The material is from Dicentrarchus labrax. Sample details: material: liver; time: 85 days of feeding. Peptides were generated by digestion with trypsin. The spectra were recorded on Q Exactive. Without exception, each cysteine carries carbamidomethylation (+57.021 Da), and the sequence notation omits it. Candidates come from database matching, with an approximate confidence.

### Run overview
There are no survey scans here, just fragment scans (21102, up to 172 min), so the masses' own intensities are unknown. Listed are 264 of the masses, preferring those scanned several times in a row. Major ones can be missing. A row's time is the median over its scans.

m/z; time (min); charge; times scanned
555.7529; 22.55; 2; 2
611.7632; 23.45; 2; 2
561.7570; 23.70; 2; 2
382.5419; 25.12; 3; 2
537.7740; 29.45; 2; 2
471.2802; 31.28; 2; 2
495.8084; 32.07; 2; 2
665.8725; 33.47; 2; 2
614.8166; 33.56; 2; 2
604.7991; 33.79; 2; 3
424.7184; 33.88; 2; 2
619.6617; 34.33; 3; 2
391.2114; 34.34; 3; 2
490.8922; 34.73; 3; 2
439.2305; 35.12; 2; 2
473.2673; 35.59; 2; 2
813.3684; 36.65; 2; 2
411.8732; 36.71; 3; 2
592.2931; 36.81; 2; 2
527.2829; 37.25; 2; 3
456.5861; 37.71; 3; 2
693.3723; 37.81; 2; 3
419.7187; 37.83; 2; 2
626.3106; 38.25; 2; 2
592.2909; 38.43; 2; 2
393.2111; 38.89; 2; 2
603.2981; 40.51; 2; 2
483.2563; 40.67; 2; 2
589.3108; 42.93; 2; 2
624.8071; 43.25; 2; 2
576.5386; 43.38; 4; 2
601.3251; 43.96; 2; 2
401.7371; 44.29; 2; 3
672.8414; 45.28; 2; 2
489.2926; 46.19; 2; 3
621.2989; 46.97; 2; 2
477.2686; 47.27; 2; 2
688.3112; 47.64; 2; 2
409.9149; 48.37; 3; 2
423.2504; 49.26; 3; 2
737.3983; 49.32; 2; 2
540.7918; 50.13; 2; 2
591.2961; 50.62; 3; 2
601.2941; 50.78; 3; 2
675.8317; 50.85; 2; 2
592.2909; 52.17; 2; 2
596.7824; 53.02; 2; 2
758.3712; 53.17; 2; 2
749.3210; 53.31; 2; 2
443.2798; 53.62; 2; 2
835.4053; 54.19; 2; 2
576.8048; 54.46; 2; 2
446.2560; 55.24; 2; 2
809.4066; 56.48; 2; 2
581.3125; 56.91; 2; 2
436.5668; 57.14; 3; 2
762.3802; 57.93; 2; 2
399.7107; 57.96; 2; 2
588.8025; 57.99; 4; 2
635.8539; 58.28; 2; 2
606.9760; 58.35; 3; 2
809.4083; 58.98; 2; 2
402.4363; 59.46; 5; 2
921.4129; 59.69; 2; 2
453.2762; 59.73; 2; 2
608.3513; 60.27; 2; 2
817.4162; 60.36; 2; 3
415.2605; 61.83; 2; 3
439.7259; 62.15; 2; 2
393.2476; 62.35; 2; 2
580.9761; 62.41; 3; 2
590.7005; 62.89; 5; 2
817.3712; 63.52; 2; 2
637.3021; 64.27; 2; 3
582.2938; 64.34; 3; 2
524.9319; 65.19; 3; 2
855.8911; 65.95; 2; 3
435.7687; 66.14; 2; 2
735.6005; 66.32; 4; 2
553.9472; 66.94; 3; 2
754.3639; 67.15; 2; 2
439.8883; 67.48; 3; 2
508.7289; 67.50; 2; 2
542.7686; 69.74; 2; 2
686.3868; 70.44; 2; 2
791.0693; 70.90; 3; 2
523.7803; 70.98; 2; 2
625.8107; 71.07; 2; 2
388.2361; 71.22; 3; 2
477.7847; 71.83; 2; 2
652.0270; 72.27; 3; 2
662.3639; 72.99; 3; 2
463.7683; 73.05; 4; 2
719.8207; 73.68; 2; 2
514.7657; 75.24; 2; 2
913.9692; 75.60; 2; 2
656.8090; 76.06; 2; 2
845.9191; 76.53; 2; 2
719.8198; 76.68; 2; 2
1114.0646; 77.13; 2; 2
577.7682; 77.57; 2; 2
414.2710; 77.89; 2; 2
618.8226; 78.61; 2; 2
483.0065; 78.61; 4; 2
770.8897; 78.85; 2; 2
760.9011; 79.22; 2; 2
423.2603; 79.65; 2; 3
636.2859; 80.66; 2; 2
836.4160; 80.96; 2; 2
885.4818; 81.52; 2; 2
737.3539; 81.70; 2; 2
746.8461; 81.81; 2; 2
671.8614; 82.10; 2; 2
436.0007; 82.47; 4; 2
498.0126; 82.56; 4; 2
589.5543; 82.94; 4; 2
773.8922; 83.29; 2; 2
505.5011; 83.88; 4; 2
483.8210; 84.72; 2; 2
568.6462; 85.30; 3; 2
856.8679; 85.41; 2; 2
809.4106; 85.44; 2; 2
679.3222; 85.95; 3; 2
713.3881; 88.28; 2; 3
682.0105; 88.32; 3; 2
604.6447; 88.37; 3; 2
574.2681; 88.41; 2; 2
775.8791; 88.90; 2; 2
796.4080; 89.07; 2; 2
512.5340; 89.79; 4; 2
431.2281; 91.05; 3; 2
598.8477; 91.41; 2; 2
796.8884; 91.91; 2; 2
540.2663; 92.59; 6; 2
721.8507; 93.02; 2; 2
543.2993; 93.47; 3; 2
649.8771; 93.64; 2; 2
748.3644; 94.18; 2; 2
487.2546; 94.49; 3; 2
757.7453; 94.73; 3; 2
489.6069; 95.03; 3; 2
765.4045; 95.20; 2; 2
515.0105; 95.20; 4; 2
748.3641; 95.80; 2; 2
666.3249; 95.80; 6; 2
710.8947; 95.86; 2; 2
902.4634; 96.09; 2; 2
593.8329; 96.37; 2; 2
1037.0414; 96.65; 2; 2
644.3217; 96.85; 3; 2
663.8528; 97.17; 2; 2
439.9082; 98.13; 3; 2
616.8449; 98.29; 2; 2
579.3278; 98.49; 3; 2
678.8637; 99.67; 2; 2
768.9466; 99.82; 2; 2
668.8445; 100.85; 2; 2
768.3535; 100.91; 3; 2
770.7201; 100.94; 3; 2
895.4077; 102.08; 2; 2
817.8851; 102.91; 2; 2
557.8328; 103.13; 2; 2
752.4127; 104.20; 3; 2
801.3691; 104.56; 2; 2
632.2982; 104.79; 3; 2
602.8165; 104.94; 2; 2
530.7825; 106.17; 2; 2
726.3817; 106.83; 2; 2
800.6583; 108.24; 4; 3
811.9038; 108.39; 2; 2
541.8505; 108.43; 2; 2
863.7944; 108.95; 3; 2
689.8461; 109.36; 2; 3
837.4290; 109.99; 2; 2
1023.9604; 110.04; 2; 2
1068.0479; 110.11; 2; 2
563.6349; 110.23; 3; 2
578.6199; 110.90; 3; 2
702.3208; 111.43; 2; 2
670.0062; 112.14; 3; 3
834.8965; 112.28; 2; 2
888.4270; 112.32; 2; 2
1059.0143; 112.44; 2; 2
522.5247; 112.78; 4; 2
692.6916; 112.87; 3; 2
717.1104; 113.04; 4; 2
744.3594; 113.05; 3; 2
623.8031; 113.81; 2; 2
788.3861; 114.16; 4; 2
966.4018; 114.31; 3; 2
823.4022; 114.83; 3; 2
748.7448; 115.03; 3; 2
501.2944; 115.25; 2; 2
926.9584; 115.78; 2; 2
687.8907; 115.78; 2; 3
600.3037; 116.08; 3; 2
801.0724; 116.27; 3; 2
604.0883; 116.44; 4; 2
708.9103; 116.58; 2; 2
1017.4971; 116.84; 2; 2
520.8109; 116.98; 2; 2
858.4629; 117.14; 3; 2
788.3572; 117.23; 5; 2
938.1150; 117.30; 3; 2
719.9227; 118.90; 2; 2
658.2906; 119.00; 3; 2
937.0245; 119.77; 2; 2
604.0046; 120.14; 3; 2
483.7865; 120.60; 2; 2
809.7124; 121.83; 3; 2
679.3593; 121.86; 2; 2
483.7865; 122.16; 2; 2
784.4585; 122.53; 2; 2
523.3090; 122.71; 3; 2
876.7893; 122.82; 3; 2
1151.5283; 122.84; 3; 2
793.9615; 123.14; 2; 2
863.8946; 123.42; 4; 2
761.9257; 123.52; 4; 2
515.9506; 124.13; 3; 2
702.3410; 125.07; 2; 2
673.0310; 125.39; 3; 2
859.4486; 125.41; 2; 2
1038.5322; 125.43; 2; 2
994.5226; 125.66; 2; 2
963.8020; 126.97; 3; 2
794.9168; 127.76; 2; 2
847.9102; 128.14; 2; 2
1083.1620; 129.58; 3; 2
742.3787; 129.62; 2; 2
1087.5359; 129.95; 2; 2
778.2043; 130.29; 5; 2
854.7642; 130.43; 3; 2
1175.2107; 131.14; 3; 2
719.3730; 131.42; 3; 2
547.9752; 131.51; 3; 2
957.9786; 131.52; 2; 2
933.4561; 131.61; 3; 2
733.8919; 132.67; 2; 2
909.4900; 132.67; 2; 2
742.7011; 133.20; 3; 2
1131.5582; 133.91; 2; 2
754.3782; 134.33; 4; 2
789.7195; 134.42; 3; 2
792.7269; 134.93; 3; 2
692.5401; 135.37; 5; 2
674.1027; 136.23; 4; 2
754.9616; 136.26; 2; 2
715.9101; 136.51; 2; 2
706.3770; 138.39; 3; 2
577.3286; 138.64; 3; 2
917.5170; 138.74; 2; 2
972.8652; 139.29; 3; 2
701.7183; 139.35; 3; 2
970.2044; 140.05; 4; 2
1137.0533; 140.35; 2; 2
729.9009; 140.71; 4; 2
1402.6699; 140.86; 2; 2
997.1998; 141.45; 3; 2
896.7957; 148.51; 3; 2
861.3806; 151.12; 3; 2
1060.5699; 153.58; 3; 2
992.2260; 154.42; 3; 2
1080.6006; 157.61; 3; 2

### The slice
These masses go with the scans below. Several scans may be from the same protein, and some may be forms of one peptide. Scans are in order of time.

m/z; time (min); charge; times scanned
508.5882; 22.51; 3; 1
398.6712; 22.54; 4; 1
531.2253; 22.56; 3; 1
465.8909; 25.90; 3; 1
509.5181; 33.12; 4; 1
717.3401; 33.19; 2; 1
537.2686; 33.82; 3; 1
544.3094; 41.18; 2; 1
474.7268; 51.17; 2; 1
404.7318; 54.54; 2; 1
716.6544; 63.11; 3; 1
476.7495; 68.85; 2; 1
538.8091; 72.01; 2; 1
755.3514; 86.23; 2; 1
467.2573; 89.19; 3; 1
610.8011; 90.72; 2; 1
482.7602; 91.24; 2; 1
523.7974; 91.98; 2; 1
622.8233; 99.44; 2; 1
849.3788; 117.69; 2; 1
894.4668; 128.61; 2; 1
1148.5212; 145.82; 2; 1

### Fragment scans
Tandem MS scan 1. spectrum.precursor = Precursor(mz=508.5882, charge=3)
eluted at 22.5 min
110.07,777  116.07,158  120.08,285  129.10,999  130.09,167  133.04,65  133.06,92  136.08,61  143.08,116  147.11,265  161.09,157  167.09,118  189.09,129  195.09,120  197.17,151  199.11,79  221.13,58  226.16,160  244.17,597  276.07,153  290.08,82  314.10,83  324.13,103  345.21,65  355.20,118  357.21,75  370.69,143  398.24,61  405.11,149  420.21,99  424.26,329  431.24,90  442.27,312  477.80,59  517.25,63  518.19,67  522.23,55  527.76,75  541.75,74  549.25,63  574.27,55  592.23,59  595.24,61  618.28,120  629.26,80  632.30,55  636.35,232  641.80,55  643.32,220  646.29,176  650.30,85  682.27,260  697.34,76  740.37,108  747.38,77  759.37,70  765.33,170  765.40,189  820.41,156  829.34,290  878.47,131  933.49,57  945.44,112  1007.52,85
Matched peaks: 147.11 (y1) | 244.17 (y2) | 345.21 (y3) | 442.27 (y4) | 636.35 (y6) | 878.47 (y8) | 1007.52 (y9) | 641.80 (y11++) | 357.21 (b3) | 517.25 (b4) | 646.29 (b5) | 759.37 (b6) | 945.44 (b8) | 541.75 (b9++) | 129.10 (y1-H2O) | 130.09 (y1-NH3) | 226.16 (y2-H2O) | 424.26 (y4-H2O) | 747.38 (y7-H2O) | 629.26 (b5-NH3) | 167.09 (int(GH-CO)) | 195.09 (int(GH)) | 199.11 (int(PT)) | 276.07 (int(DC)) | 290.08 (int(CE)) | 324.13 (int(EGH)) | 405.11 (int(DCE)) | 518.19 (int(IDCE)) | 110.07 (imm H) | 133.04 (imm C(cam))
Call: KIDCELEGHPTPK, 99%

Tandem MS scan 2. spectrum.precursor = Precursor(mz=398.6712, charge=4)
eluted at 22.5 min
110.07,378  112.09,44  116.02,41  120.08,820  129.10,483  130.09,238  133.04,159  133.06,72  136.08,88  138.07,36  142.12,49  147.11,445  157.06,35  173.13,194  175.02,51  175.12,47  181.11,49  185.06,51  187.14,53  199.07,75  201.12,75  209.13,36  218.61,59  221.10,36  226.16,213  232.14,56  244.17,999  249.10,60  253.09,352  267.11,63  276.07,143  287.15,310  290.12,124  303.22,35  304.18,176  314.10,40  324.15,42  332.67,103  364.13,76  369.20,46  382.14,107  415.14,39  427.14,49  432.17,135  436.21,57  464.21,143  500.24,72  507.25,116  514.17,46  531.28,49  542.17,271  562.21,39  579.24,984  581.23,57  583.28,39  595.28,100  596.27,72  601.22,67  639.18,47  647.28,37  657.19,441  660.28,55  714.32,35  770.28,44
Matched peaks: 147.11 (y1) | 244.17 (y2) | 304.18 (b2) | 464.21 (b3) | 579.24 (b4) | 290.12 (b4++) | 129.10 (y1-H2O) | 130.09 (y1-NH3) | 226.16 (y2-H2O) | 287.15 (b2-NH3) | 562.21 (b4-NH3) | 436.21 (a3) | 249.10 (int(EH-H2O)) | 253.09 (int(HD)) | 267.11 (int(EH)) | 276.07 (int(CD)) | 364.13 (int(EHD-H2O)) | 382.14 (int(EHD)) | 427.14 (int(CEH)) | 432.17 (int(RCD)) | 542.17 (int(DCEH)) | 110.07 (imm H) | 112.09 (imm R-NH3) | 120.08 (imm F) | 133.04 (imm C(cam))
Call: FRCDIDCEHDPK, 90%

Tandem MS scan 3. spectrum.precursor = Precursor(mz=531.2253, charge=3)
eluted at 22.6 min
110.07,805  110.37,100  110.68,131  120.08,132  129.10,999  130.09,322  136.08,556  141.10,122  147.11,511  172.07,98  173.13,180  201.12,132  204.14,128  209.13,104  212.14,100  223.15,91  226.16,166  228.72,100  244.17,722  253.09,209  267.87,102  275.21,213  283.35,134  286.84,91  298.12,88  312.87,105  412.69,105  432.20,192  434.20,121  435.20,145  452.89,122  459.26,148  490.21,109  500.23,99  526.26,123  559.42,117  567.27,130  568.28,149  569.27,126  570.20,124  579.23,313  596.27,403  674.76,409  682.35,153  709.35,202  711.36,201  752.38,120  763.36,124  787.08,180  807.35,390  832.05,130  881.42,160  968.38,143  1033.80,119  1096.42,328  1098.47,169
Same neutral mass as scan 2, in a different charge state and at about the same time. Shared peaks include that scan's b4, y1 and y2.
Matched peaks: 147.11 (y1) | 244.17 (y2) | 579.23 (b4) | 807.35 (b6) | 1096.42 (b8) | 674.76 (b10++) | 129.10 (y1-H2O) | 130.09 (y1-NH3) | 226.16 (y2-H2O) | 110.07 (imm H) | 120.08 (imm F)
Call: FRCDIDCEHDPK, 90%

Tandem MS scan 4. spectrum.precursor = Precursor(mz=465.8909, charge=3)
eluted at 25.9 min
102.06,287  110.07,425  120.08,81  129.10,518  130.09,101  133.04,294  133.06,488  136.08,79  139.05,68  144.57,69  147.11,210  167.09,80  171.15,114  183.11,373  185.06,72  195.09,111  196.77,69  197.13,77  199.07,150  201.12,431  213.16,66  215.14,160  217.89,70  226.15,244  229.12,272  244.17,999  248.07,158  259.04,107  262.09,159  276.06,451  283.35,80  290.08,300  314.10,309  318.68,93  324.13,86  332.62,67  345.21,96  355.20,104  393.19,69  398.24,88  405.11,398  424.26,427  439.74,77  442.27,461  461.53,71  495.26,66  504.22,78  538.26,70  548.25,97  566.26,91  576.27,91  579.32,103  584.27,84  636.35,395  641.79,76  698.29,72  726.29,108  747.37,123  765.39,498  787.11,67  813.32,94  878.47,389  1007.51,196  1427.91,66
Against scan 1, this peptide measures about 128.09 Da lighter. Recurring here: that scan's y1, y2, y3, y4, y6, y8, y9 and y11++. Moved by the same mass: scan 1's b3 to 229.12 (b2 here).
Matched peaks: 147.11 (y1) | 244.17 (y2) | 345.21 (y3) | 442.27 (y4) | 579.32 (y5) | 636.35 (y6) | 318.68 (y6++) | 765.39 (y7) | 878.47 (y8) | 439.74 (y8++) | 1007.51 (y9) | 584.27 (y10++) | 641.79 (y11++) | 229.12 (b2) | 129.10 (y1-H2O) | 130.09 (y1-NH3) | 226.15 (y2-H2O) | 424.26 (y4-H2O) | 747.37 (y7-H2O) | 495.26 (y9-H2O++) | 201.12 (a2) | 167.09 (int(GH-CO)) | 195.09 (int(GH)) | 248.07 (int(DC-CO)) | 262.09 (int(CE-CO)) | 276.06 (int(DC)) | 290.08 (int(CE)) | 324.13 (int(EGH)) | 393.19 (int(GHPT)) | 405.11 (int(DCE)) | 102.06 (imm E) | 110.07 (imm H) | 133.04 (imm C(cam))
Call: IDCELEGHPTPK, 99%

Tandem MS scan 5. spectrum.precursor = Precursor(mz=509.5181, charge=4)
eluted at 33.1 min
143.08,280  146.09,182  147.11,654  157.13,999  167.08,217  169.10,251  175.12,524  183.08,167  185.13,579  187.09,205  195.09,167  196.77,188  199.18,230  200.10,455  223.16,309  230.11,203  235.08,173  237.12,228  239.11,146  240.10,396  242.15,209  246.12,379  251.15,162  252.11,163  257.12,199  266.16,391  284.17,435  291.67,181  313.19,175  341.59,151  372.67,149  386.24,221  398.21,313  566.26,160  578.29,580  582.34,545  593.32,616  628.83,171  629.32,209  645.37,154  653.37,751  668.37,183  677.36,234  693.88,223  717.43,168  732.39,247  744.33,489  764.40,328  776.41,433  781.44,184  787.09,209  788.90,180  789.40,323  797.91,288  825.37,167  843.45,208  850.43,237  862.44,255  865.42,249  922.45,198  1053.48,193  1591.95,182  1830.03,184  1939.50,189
Matched peaks: 147.11 (y1) | 284.17 (y2) | 398.21 (y3) | 582.34 (y5) | 291.67 (y5++) | 653.37 (y6) | 781.44 (y7) | 732.39 (y13++) | 797.91 (y14++) | 185.13 (b2) | 313.19 (b3) | 266.16 (y2-H2O) | 764.40 (y7-NH3) | 788.90 (y14-H2O++) | 789.40 (y14-NH3++) | 157.13 (a2)
Call: LAQQMENRPSVQAALNHK, 99%

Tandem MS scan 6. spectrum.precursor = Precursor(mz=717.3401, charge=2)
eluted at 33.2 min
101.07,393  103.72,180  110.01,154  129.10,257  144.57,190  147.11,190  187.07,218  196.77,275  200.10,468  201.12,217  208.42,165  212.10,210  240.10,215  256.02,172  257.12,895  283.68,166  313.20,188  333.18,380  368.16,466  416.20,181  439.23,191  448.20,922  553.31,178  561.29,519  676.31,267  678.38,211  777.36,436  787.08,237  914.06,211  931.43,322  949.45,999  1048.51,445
Matched peaks: nothing assigned
Call: no peptide assigned

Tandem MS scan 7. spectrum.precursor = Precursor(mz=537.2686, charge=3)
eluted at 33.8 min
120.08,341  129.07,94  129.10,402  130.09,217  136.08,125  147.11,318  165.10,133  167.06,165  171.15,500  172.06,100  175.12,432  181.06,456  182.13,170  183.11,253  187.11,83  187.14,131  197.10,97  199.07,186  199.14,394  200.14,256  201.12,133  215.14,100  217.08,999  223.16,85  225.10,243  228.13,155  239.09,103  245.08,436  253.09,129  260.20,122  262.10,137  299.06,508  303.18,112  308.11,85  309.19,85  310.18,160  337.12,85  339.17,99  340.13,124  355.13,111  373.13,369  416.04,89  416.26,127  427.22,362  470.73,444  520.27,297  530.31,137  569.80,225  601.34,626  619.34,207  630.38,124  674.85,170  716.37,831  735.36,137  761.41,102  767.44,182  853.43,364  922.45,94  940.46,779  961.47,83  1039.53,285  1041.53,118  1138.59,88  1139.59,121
Matched peaks: 175.12 (y1) | 303.18 (y2) | 416.26 (y3) | 530.31 (y4) | 601.34 (y5) | 716.37 (y6) | 853.43 (y7) | 427.22 (y7++) | 940.46 (y8) | 470.73 (y8++) | 1039.53 (y9) | 520.27 (y9++) | 1138.59 (y10) | 569.80 (y10++) | 619.34 (y11++) | 245.08 (b2) | 373.13 (b3) | 922.45 (y8-H2O) | 674.85 (y12-NH3++) | 355.13 (b3-H2O) | 217.08 (a2) | 171.15 (int(VV-CO)) | 187.11 (int(VS)) | 197.10 (int(SH-CO)) | 199.14 (int(VV)) | 200.14 (int(QV-CO)) | 225.10 (int(SH)) | 228.13 (int(QV)) | 253.09 (int(HD)) | 340.13 (int(SHD)) | 1139.59 (y10 isotope)
Call: DEQVVVSHDANLQR, 99%

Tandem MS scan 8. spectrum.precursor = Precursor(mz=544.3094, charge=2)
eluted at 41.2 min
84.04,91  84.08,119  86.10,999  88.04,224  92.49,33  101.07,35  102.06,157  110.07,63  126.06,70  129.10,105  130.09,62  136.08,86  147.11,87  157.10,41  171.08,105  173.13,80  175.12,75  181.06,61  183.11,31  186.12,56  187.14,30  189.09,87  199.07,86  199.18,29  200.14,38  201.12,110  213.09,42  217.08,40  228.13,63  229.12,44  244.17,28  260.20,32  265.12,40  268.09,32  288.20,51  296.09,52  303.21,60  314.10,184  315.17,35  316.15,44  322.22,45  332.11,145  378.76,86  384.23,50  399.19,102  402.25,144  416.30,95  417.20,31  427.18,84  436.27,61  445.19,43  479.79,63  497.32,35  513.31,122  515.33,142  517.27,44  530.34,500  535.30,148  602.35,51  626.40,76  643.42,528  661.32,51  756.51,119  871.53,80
Matched peaks: 147.11 (y1) | 303.21 (y2) | 416.30 (y3) | 530.34 (y4) | 643.42 (y5) | 322.22 (y5++) | 756.51 (y6) | 378.76 (y6++) | 871.53 (y7) | 436.27 (y7++) | 479.79 (y8++) | 217.08 (b2) | 332.11 (b3) | 445.19 (b4) | 129.10 (y1-H2O) | 130.09 (y1-NH3) | 513.31 (y4-NH3) | 626.40 (y5-NH3) | 199.07 (b2-H2O) | 314.10 (b3-H2O) | 427.18 (b4-H2O) | 102.06 (a1) | 189.09 (a2) | 417.20 (a4) | 535.30 (precursor-H2O++) | 200.14 (int(LN-CO)) | 201.12 (int(DL-CO)) | 228.13 (int(LN)) | 229.12 (int(DL)) | 316.15 (int(SDL)) | 384.23 (int(NLR)) | 497.32 (int(LNLR)) | 84.04 (imm E-H2O) | 84.08 (imm K-NH3) | 86.10 (imm L/I) | 88.04 (imm D)
Call: ESDLLNLRK, 99%

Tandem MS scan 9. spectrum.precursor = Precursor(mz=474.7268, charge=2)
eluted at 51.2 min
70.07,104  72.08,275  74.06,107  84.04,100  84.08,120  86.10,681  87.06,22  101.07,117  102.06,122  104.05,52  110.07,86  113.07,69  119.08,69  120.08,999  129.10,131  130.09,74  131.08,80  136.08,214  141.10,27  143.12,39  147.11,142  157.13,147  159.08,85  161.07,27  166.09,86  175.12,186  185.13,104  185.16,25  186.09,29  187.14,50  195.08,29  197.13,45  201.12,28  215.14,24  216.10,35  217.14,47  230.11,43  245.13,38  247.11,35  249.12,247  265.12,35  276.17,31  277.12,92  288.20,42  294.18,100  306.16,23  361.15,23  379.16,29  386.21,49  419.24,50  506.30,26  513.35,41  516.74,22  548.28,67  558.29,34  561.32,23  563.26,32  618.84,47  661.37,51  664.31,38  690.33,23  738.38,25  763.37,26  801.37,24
Matched peaks: 147.11 (y1) | 294.18 (y2) | 558.29 (y4) | 801.37 (y6) | 277.12 (b2) | 129.10 (y1-H2O) | 130.09 (y1-NH3) | 276.17 (y2-H2O) | 249.12 (a2) | 361.15 (int(NTY-H2O)) | 379.16 (int(NTY)) | 74.06 (imm T) | 84.04 (imm E-H2O) | 84.08 (imm K-NH3) | 87.06 (imm N) | 102.06 (imm E) | 120.08 (imm F) | 136.08 (imm Y)
Call: FENTYFK, 95%

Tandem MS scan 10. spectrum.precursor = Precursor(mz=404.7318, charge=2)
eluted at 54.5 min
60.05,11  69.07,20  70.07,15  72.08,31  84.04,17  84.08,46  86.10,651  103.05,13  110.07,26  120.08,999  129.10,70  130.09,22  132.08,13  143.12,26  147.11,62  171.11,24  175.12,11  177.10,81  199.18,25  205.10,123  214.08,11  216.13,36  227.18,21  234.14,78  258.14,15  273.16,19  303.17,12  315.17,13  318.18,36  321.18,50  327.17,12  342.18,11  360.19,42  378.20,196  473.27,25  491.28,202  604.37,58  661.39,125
Matched peaks: 147.11 (y1) | 234.14 (y2) | 321.18 (y3) | 378.20 (y4) | 491.28 (y5) | 604.37 (y6) | 661.39 (y7) | 205.10 (b2) | 318.18 (b3) | 129.10 (y1-H2O) | 130.09 (y1-NH3) | 216.13 (y2-H2O) | 303.17 (y3-H2O) | 360.19 (y4-H2O) | 473.27 (y5-H2O) | 177.10 (a2) | 143.12 (int(GI-CO)) | 171.11 (int(GI)) | 199.18 (int(IL-CO)) | 227.18 (int(IL)) | 258.14 (int(LGS)) | 60.05 (imm S) | 84.08 (imm K-NH3) | 86.10 (imm L/I) | 120.08 (imm F)
Call: FGILGSSK, 99%

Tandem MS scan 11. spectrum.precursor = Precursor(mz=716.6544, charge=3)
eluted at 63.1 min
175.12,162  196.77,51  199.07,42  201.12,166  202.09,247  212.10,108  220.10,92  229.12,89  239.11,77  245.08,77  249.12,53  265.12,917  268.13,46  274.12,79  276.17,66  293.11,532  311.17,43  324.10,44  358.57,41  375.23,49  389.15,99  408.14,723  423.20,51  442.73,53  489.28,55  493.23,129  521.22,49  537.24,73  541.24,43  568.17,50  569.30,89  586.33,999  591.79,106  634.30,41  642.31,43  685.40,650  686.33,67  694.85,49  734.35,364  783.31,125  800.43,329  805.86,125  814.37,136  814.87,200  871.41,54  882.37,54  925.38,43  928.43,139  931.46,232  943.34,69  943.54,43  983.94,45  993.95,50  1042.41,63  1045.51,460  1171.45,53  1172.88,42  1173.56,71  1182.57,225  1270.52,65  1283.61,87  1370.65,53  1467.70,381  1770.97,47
Matched peaks: 175.12 (y1) | 276.17 (y2) | 375.23 (y3) | 489.28 (y4) | 586.33 (y5) | 685.40 (y6) | 800.43 (y7) | 931.46 (y8) | 1045.51 (y9) | 1182.57 (y10) | 591.79 (y10++) | 1283.61 (y11) | 642.31 (y11++) | 1370.65 (y12) | 1467.70 (y13) | 734.35 (y13++) | 814.37 (y14++) | 928.43 (y16++) | 293.11 (b2) | 408.14 (b3) | 521.22 (b4) | 569.30 (y5-NH3) | 805.86 (y14-NH3++) | 983.94 (y17-H2O++) | 265.12 (a2) | 493.23 (a4) | 201.12 (int(VT)) | 212.10 (int(PN)) | 229.12 (int(DI)) | 239.11 (int(TH)) | 245.08 (int(ED)) | 274.12 (int(IC)) | 311.17 (int(VPN)) | 389.15 (int(DIC)) | 423.20 (int(PSTH)) | 537.24 (int(PSTHN)) | 814.87 (y14++ isotope)
Call: YEDICPSTHNMDVPNVTR, 99%

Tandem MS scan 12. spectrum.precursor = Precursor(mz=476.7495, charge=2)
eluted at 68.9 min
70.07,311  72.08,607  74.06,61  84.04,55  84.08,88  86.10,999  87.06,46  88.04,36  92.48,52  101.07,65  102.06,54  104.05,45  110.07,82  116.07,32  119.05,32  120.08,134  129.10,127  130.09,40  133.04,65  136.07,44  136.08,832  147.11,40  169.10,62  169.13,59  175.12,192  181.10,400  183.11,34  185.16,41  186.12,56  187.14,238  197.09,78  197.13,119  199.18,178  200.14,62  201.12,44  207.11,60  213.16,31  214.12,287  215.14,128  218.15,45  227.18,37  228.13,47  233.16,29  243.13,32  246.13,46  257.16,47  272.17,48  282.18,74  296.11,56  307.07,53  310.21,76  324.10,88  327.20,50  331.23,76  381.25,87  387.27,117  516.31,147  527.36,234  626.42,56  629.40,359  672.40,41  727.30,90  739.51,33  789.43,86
Matched peaks: 175.12 (y1) | 387.27 (y3) | 516.31 (y4) | 629.40 (y5) | 789.43 (y6) | 324.10 (b2) | 257.16 (y2-NH3) | 296.11 (a2) | 185.16 (int(LV-CO)) | 213.16 (int(LV)) | 215.14 (int(LE-CO)) | 243.13 (int(LE)) | 72.08 (imm V) | 84.04 (imm E-H2O) | 86.10 (imm L/I) | 102.06 (imm E) | 133.04 (imm C(cam)) | 136.08 (imm Y)
Call: YCLELVR, 99%
Probable second peptide in the scan: VNIVPVIAK (2+), giving 147.11 (y1) | 214.12 (b2) | 218.15 (y2) | 327.20 (b3) | 331.23 (y3) | 527.36 (y5) | 626.42 (y6) | 739.51 (y7)

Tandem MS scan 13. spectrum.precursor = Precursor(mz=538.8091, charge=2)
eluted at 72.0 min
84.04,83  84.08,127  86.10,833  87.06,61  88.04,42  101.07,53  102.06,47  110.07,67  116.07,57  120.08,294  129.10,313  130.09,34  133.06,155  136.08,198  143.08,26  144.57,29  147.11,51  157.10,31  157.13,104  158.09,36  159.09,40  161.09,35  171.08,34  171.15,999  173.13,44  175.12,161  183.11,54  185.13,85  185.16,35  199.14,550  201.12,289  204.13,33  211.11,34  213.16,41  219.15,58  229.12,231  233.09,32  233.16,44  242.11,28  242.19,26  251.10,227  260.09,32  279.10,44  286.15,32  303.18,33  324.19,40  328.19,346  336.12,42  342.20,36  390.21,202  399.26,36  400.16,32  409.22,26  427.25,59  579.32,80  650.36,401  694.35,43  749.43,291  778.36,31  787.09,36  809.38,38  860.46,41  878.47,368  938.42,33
Matched peaks: 175.12 (y1) | 303.18 (y2) | 390.21 (y3) | 650.36 (y5) | 749.43 (y6) | 878.47 (y7) | 199.14 (b2) | 328.19 (b3) | 427.25 (b4) | 158.09 (y1-NH3) | 286.15 (y2-NH3) | 860.46 (y7-H2O) | 171.15 (a2) | 399.26 (a4) | 185.16 (int(VL-CO)) | 201.12 (int(VE-CO)) | 211.11 (int(VE-H2O)) | 213.16 (int(VL)) | 229.12 (int(VE)) | 324.19 (int(EVL-H2O)) | 342.20 (int(EVL)) | 84.04 (imm E-H2O) | 86.10 (imm L/I) | 101.07 (imm Q) | 102.06 (imm E) | 120.08 (imm F)
Call: VVEVLFSQR, 99%

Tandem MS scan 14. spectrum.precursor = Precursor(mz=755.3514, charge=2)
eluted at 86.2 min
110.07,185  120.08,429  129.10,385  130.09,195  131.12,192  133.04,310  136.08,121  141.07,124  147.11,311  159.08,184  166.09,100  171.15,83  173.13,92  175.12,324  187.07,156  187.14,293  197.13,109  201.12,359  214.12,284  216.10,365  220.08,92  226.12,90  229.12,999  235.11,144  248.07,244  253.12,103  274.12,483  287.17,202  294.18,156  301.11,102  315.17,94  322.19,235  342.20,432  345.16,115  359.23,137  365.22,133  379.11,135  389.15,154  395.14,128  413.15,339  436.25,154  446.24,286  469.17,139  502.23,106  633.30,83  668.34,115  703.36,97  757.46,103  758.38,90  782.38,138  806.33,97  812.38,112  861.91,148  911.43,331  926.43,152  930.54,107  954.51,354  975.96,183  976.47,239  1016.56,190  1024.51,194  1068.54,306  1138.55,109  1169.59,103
Matched peaks: 147.11 (y1) | 294.18 (y2) | 365.22 (y3) | 436.25 (y4) | 668.34 (y6) | 782.38 (y7) | 911.43 (y8) | 1024.51 (y9) | 1138.55 (y10) | 129.10 (y1-H2O) | 130.09 (y1-NH3) | 469.17 (b6-NH3) | 120.08 (imm F)
Call: GGAGENLENTMAAFK, 99%

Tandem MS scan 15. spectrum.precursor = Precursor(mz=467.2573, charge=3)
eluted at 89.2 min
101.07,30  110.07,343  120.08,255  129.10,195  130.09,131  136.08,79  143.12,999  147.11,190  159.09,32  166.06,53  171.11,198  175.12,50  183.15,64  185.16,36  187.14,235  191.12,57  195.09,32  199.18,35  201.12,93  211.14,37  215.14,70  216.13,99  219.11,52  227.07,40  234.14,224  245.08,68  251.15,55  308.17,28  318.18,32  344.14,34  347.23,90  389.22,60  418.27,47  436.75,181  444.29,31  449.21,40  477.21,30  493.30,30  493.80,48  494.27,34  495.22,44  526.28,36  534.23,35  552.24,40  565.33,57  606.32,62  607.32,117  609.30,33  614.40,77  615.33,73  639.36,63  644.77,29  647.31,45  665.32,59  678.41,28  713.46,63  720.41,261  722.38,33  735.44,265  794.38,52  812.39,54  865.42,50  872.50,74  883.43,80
Matched peaks: 147.11 (y1) | 234.14 (y2) | 347.23 (y3) | 418.27 (y4) | 565.33 (y5) | 678.41 (y6) | 735.44 (y7) | 872.50 (y8) | 436.75 (y8++) | 493.30 (y9++) | 615.33 (y11++) | 171.11 (b2) | 665.32 (b6) | 129.10 (y1-H2O) | 130.09 (y1-NH3) | 216.13 (y2-H2O) | 201.12 (y4-NH3++) | 606.32 (y11-H2O++) | 647.31 (b6-H2O) | 143.12 (a2) | 191.12 (int(FA-CO)) | 195.09 (int(HG)) | 219.11 (int(FA)) | 227.07 (int(ED-H2O)) | 245.08 (int(ED)) | 251.15 (int(IH)) | 308.17 (int(IHG)) | 318.18 (int(GLF)) | 344.14 (int(VED)) | 389.22 (int(GLFA)) | 495.22 (int(EDIH)) | 110.07 (imm H) | 120.08 (imm F)
Call: AVEDIHGLFALSK, 99%

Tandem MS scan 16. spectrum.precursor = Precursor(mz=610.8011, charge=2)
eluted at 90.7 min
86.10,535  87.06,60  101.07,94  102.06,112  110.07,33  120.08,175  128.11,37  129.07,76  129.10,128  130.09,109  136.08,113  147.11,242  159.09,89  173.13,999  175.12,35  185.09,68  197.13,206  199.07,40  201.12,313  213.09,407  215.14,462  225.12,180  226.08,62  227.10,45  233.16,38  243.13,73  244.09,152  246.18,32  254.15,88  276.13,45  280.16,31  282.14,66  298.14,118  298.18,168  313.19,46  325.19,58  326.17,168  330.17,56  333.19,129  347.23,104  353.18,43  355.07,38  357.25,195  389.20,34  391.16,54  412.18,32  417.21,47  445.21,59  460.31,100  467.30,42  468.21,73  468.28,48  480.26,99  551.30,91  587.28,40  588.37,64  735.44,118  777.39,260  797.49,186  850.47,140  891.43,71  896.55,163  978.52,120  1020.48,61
Matched peaks: 147.11 (y1) | 333.19 (y2) | 480.26 (y3) | 551.30 (y4) | 777.39 (y6) | 389.20 (y6++) | 891.43 (y7) | 1020.48 (y8) | 201.12 (b2) | 330.17 (b3) | 129.10 (y1-H2O) | 130.09 (y1-NH3) | 173.13 (a2) | 298.14 (int(PEA)) | 412.18 (int(NPEA)) | 445.21 (int(PEAF)) | 86.10 (imm L/I) | 87.06 (imm N) | 102.06 (imm E) | 120.08 (imm F) | 159.09 (imm W)
Call: SLENPEAFWK, 99%

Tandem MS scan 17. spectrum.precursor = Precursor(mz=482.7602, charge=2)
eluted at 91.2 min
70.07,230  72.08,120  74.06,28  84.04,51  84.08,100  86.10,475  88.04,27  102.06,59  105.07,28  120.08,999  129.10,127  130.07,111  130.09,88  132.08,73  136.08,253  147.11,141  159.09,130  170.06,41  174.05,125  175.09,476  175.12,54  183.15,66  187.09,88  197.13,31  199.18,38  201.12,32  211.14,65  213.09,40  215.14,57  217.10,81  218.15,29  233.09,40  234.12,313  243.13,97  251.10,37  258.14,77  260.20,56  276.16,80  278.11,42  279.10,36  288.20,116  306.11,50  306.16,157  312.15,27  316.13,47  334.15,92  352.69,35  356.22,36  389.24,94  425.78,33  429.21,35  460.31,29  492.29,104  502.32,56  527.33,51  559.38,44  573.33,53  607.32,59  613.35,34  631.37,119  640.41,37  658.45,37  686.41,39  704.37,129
Matched peaks: 147.11 (y1) | 276.16 (y2) | 389.24 (y3) | 502.32 (y4) | 631.37 (y5) | 334.15 (b2) | 129.10 (y1-H2O) | 130.09 (y1-NH3) | 258.14 (y2-H2O) | 613.35 (y5-H2O) | 306.16 (a2) | 356.22 (int(EII)) | 429.21 (int(WEI)) | 84.04 (imm E-H2O) | 84.08 (imm K-NH3) | 86.10 (imm L/I) | 102.06 (imm E) | 120.08 (imm F) | 159.09 (imm W)
Call: FWEIIEK, 99%

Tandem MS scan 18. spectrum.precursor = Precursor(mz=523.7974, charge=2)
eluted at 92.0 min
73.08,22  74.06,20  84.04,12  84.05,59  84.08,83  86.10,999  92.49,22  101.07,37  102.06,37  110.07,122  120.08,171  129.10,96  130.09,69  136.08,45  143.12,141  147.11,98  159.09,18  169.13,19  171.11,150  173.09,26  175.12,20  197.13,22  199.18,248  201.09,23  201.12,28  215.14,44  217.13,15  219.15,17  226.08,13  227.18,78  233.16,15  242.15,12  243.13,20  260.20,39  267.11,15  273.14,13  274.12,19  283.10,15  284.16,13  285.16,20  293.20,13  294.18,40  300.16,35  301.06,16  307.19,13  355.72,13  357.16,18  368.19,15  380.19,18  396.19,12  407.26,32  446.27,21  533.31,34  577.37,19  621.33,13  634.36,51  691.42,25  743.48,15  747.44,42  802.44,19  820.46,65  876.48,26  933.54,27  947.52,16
Matched peaks: 147.11 (y1) | 260.20 (y2) | 446.27 (y3) | 533.31 (y4) | 634.36 (y5) | 747.44 (y6) | 876.48 (y7) | 947.52 (y8) | 171.11 (b2) | 300.16 (b3) | 129.10 (y1-H2O) | 130.09 (y1-NH3) | 143.12 (a2) | 173.09 (int(AE-CO)) | 197.13 (int(IT-H2O)) | 201.09 (int(AE)) | 215.14 (int(IT)) | 243.13 (int(EI)) | 274.12 (int(SW)) | 74.06 (imm T) | 84.05 (imm E-H2O) | 84.08 (imm K-NH3) | 86.10 (imm L/I) | 102.06 (imm E) | 159.09 (imm W)
Call: VAEITSWLK, 99%

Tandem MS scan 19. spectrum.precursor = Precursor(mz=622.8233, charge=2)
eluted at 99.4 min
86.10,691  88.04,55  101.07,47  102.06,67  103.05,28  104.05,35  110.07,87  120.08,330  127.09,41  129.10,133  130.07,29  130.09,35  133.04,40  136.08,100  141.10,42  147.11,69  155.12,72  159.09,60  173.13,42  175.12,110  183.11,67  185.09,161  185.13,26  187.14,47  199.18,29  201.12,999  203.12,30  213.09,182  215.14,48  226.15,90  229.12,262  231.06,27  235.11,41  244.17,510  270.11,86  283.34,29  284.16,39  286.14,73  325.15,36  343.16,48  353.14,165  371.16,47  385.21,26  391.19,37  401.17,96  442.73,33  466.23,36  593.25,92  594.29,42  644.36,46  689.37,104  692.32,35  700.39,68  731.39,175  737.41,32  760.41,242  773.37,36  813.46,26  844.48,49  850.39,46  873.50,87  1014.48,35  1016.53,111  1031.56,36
Matched peaks: 147.11 (y1) | 244.17 (y2) | 644.36 (y6) | 731.39 (y7) | 844.48 (y8) | 1016.53 (y10) | 229.12 (b2) | 286.14 (b3) | 401.17 (b4) | 129.10 (y1-H2O) | 130.09 (y1-NH3) | 226.15 (y2-H2O) | 88.04 (a1) | 201.12 (a2) | 185.09 (int(DP-CO)) | 185.13 (int(LA)) | 187.14 (int(TL-CO)) | 213.09 (int(DP)) | 215.14 (int(TL)) | 86.10 (imm L/I)
Call: DLGDLSTLADPK, 99%

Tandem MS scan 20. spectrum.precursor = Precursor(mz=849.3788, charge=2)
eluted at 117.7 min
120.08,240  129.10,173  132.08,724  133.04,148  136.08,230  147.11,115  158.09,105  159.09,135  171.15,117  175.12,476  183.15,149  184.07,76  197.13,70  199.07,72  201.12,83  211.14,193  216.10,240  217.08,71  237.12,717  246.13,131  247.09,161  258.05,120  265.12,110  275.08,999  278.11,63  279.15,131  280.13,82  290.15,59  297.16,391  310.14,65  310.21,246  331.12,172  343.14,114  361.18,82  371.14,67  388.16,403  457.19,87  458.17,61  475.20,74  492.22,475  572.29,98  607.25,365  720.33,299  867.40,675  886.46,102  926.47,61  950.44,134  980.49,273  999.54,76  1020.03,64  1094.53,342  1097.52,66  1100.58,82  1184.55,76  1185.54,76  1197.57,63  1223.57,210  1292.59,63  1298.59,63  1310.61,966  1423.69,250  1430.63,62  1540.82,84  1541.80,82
Matched peaks: 175.12 (y1) | 290.15 (y2) | 361.18 (y3) | 492.22 (y4) | 607.25 (y5) | 720.33 (y6) | 867.40 (y7) | 980.49 (y8) | 1094.53 (y9) | 1223.57 (y10) | 1310.61 (y11) | 1423.69 (y12) | 275.08 (b2) | 388.16 (b3) | 475.20 (b4) | 158.09 (y1-NH3) | 1292.59 (y11-H2O) | 258.05 (b2-NH3) | 371.14 (b3-NH3) | 457.19 (b4-H2O) | 458.17 (b4-NH3) | 247.09 (a2) | 199.07 (int(SE-H2O)) | 201.12 (int(IS)) | 217.08 (int(SE)) | 331.12 (int(SEN)) | 120.08 (imm F) | 133.04 (imm C(cam))
Call: NCISENLFIDMADR, 90%

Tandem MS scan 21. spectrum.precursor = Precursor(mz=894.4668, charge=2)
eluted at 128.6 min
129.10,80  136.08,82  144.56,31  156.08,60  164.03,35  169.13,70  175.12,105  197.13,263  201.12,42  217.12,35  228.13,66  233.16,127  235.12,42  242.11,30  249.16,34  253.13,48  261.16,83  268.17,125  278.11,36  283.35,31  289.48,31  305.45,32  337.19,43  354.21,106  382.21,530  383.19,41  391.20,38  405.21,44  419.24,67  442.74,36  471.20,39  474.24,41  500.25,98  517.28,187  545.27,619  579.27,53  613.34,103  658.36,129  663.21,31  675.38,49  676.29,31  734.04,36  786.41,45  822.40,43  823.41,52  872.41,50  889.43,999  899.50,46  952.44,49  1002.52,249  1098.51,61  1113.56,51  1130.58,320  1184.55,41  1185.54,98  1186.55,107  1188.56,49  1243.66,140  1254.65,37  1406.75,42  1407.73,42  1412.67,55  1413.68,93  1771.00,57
Matched peaks: nothing assigned
Call: unassigned

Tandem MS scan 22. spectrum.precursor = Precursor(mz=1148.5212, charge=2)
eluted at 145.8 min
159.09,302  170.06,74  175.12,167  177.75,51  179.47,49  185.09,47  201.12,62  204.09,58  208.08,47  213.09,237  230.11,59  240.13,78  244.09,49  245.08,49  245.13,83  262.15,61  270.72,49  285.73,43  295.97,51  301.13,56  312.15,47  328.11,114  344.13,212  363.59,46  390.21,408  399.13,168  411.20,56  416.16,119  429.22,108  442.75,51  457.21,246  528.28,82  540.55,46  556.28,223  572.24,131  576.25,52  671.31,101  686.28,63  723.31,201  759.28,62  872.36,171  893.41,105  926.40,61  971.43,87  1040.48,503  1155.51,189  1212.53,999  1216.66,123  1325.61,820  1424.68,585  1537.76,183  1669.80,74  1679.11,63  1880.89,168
Matched peaks: 175.12 (y1) | 262.15 (y2) | 390.21 (y3) | 723.31 (y6) | 893.41 (y8) | 1040.48 (y9) | 1155.51 (y10) | 1212.53 (y11) | 1325.61 (y12) | 1424.68 (y13) | 1537.76 (y14) | 1880.89 (y17) | 301.13 (b2) | 416.16 (b3) | 759.28 (b6) | 872.36 (b7) | 971.43 (b8) | 399.13 (b3-NH3) | 185.09 (int(DP-CO)) | 201.12 (int(LS)) | 213.09 (int(DP)) | 244.09 (int(DQ)) | 245.13 (int(ML)) | 328.11 (int(DPD)) | 344.13 (int(PDM)) | 457.21 (int(PDML)) | 556.28 (int(PDMLV)) | 159.09 (imm W)
Call: WNDPDMLVIGDFGLSMDQSR, 99%

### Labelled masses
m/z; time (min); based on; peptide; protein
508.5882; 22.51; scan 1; KIDCELEGHPTPK; tktb
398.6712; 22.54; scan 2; FRCDIDCEHDPK; Alpha-galactosidase (A0A8C4EKG7)
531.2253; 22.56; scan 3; FRCDIDCEHDPK; Alpha-galactosidase (A0A8C4EKG7)
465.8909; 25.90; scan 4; IDCELEGHPTPK; tktb
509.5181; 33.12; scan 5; LAQQMENRPSVQAALNHK; chtopa
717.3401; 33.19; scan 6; not assigned; -
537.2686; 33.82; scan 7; DEQVVVSHDANLQR; gdpd1
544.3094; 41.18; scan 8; ESDLLNLRK; tktb
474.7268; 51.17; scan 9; FENTYFK; acss2l
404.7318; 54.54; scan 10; FGILGSSK; agpat3
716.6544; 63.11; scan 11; YEDICPSTHNMDVPNVTR; Eukaryotic translation initiation factor 5A (A0A8P4KCQ4)
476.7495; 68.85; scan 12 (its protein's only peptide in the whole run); YCLELVR; ndufaf6 (rests on one peptide)
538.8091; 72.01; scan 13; VVEVLFSQR; acss2l
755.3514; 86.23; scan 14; GGAGENLENTMAAFK; gdpd1
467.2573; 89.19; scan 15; AVEDIHGLFALSK; EIF3A
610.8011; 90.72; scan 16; SLENPEAFWK; acss2l
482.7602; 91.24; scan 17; FWEIIEK; acss2l
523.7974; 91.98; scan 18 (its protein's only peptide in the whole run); VAEITSWLK; xrn1 (rests on one peptide)
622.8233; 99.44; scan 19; DLGDLSTLADPK; acss2l
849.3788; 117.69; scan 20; NCISENLFIDMADR; Alpha-galactosidase (A0A8C4EKG7)
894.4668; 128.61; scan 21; not assigned; -
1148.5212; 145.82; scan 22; WNDPDMLVIGDFGLSMDQSR; Alpha-galactosidase (A0A8C4EKG7)

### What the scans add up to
- Scans 1, 4 and 8: 3 peptides of Transketolase (tktb, A0A8C4HB22). These scans cover residues 94-114 of its 629 residues.
- Scans 2, 3, 20 and 22: 3 peptides of Alpha-galactosidase (LOC127367896, A0A8C4EKG7). These scans cover residues 37-62 and 250-269 of its 434 residues.
- Scans 7 and 14: 2 peptides of Glycerophosphodiester phosphodiesterase domain containing 1 (gdpd1, A0A8C4E752). These scans cover residues 45-59 and 78-91 of its 318 residues.
- Scans 9, 13, 16, 17 and 19: 5 peptides of Acetyl-coenzyme A synthetase, cytoplasmic (acss2l, A0A8C4IUQ1). These scans cover residues 42-51, 388-394, 526-532 and 666-686 of its 691 residues.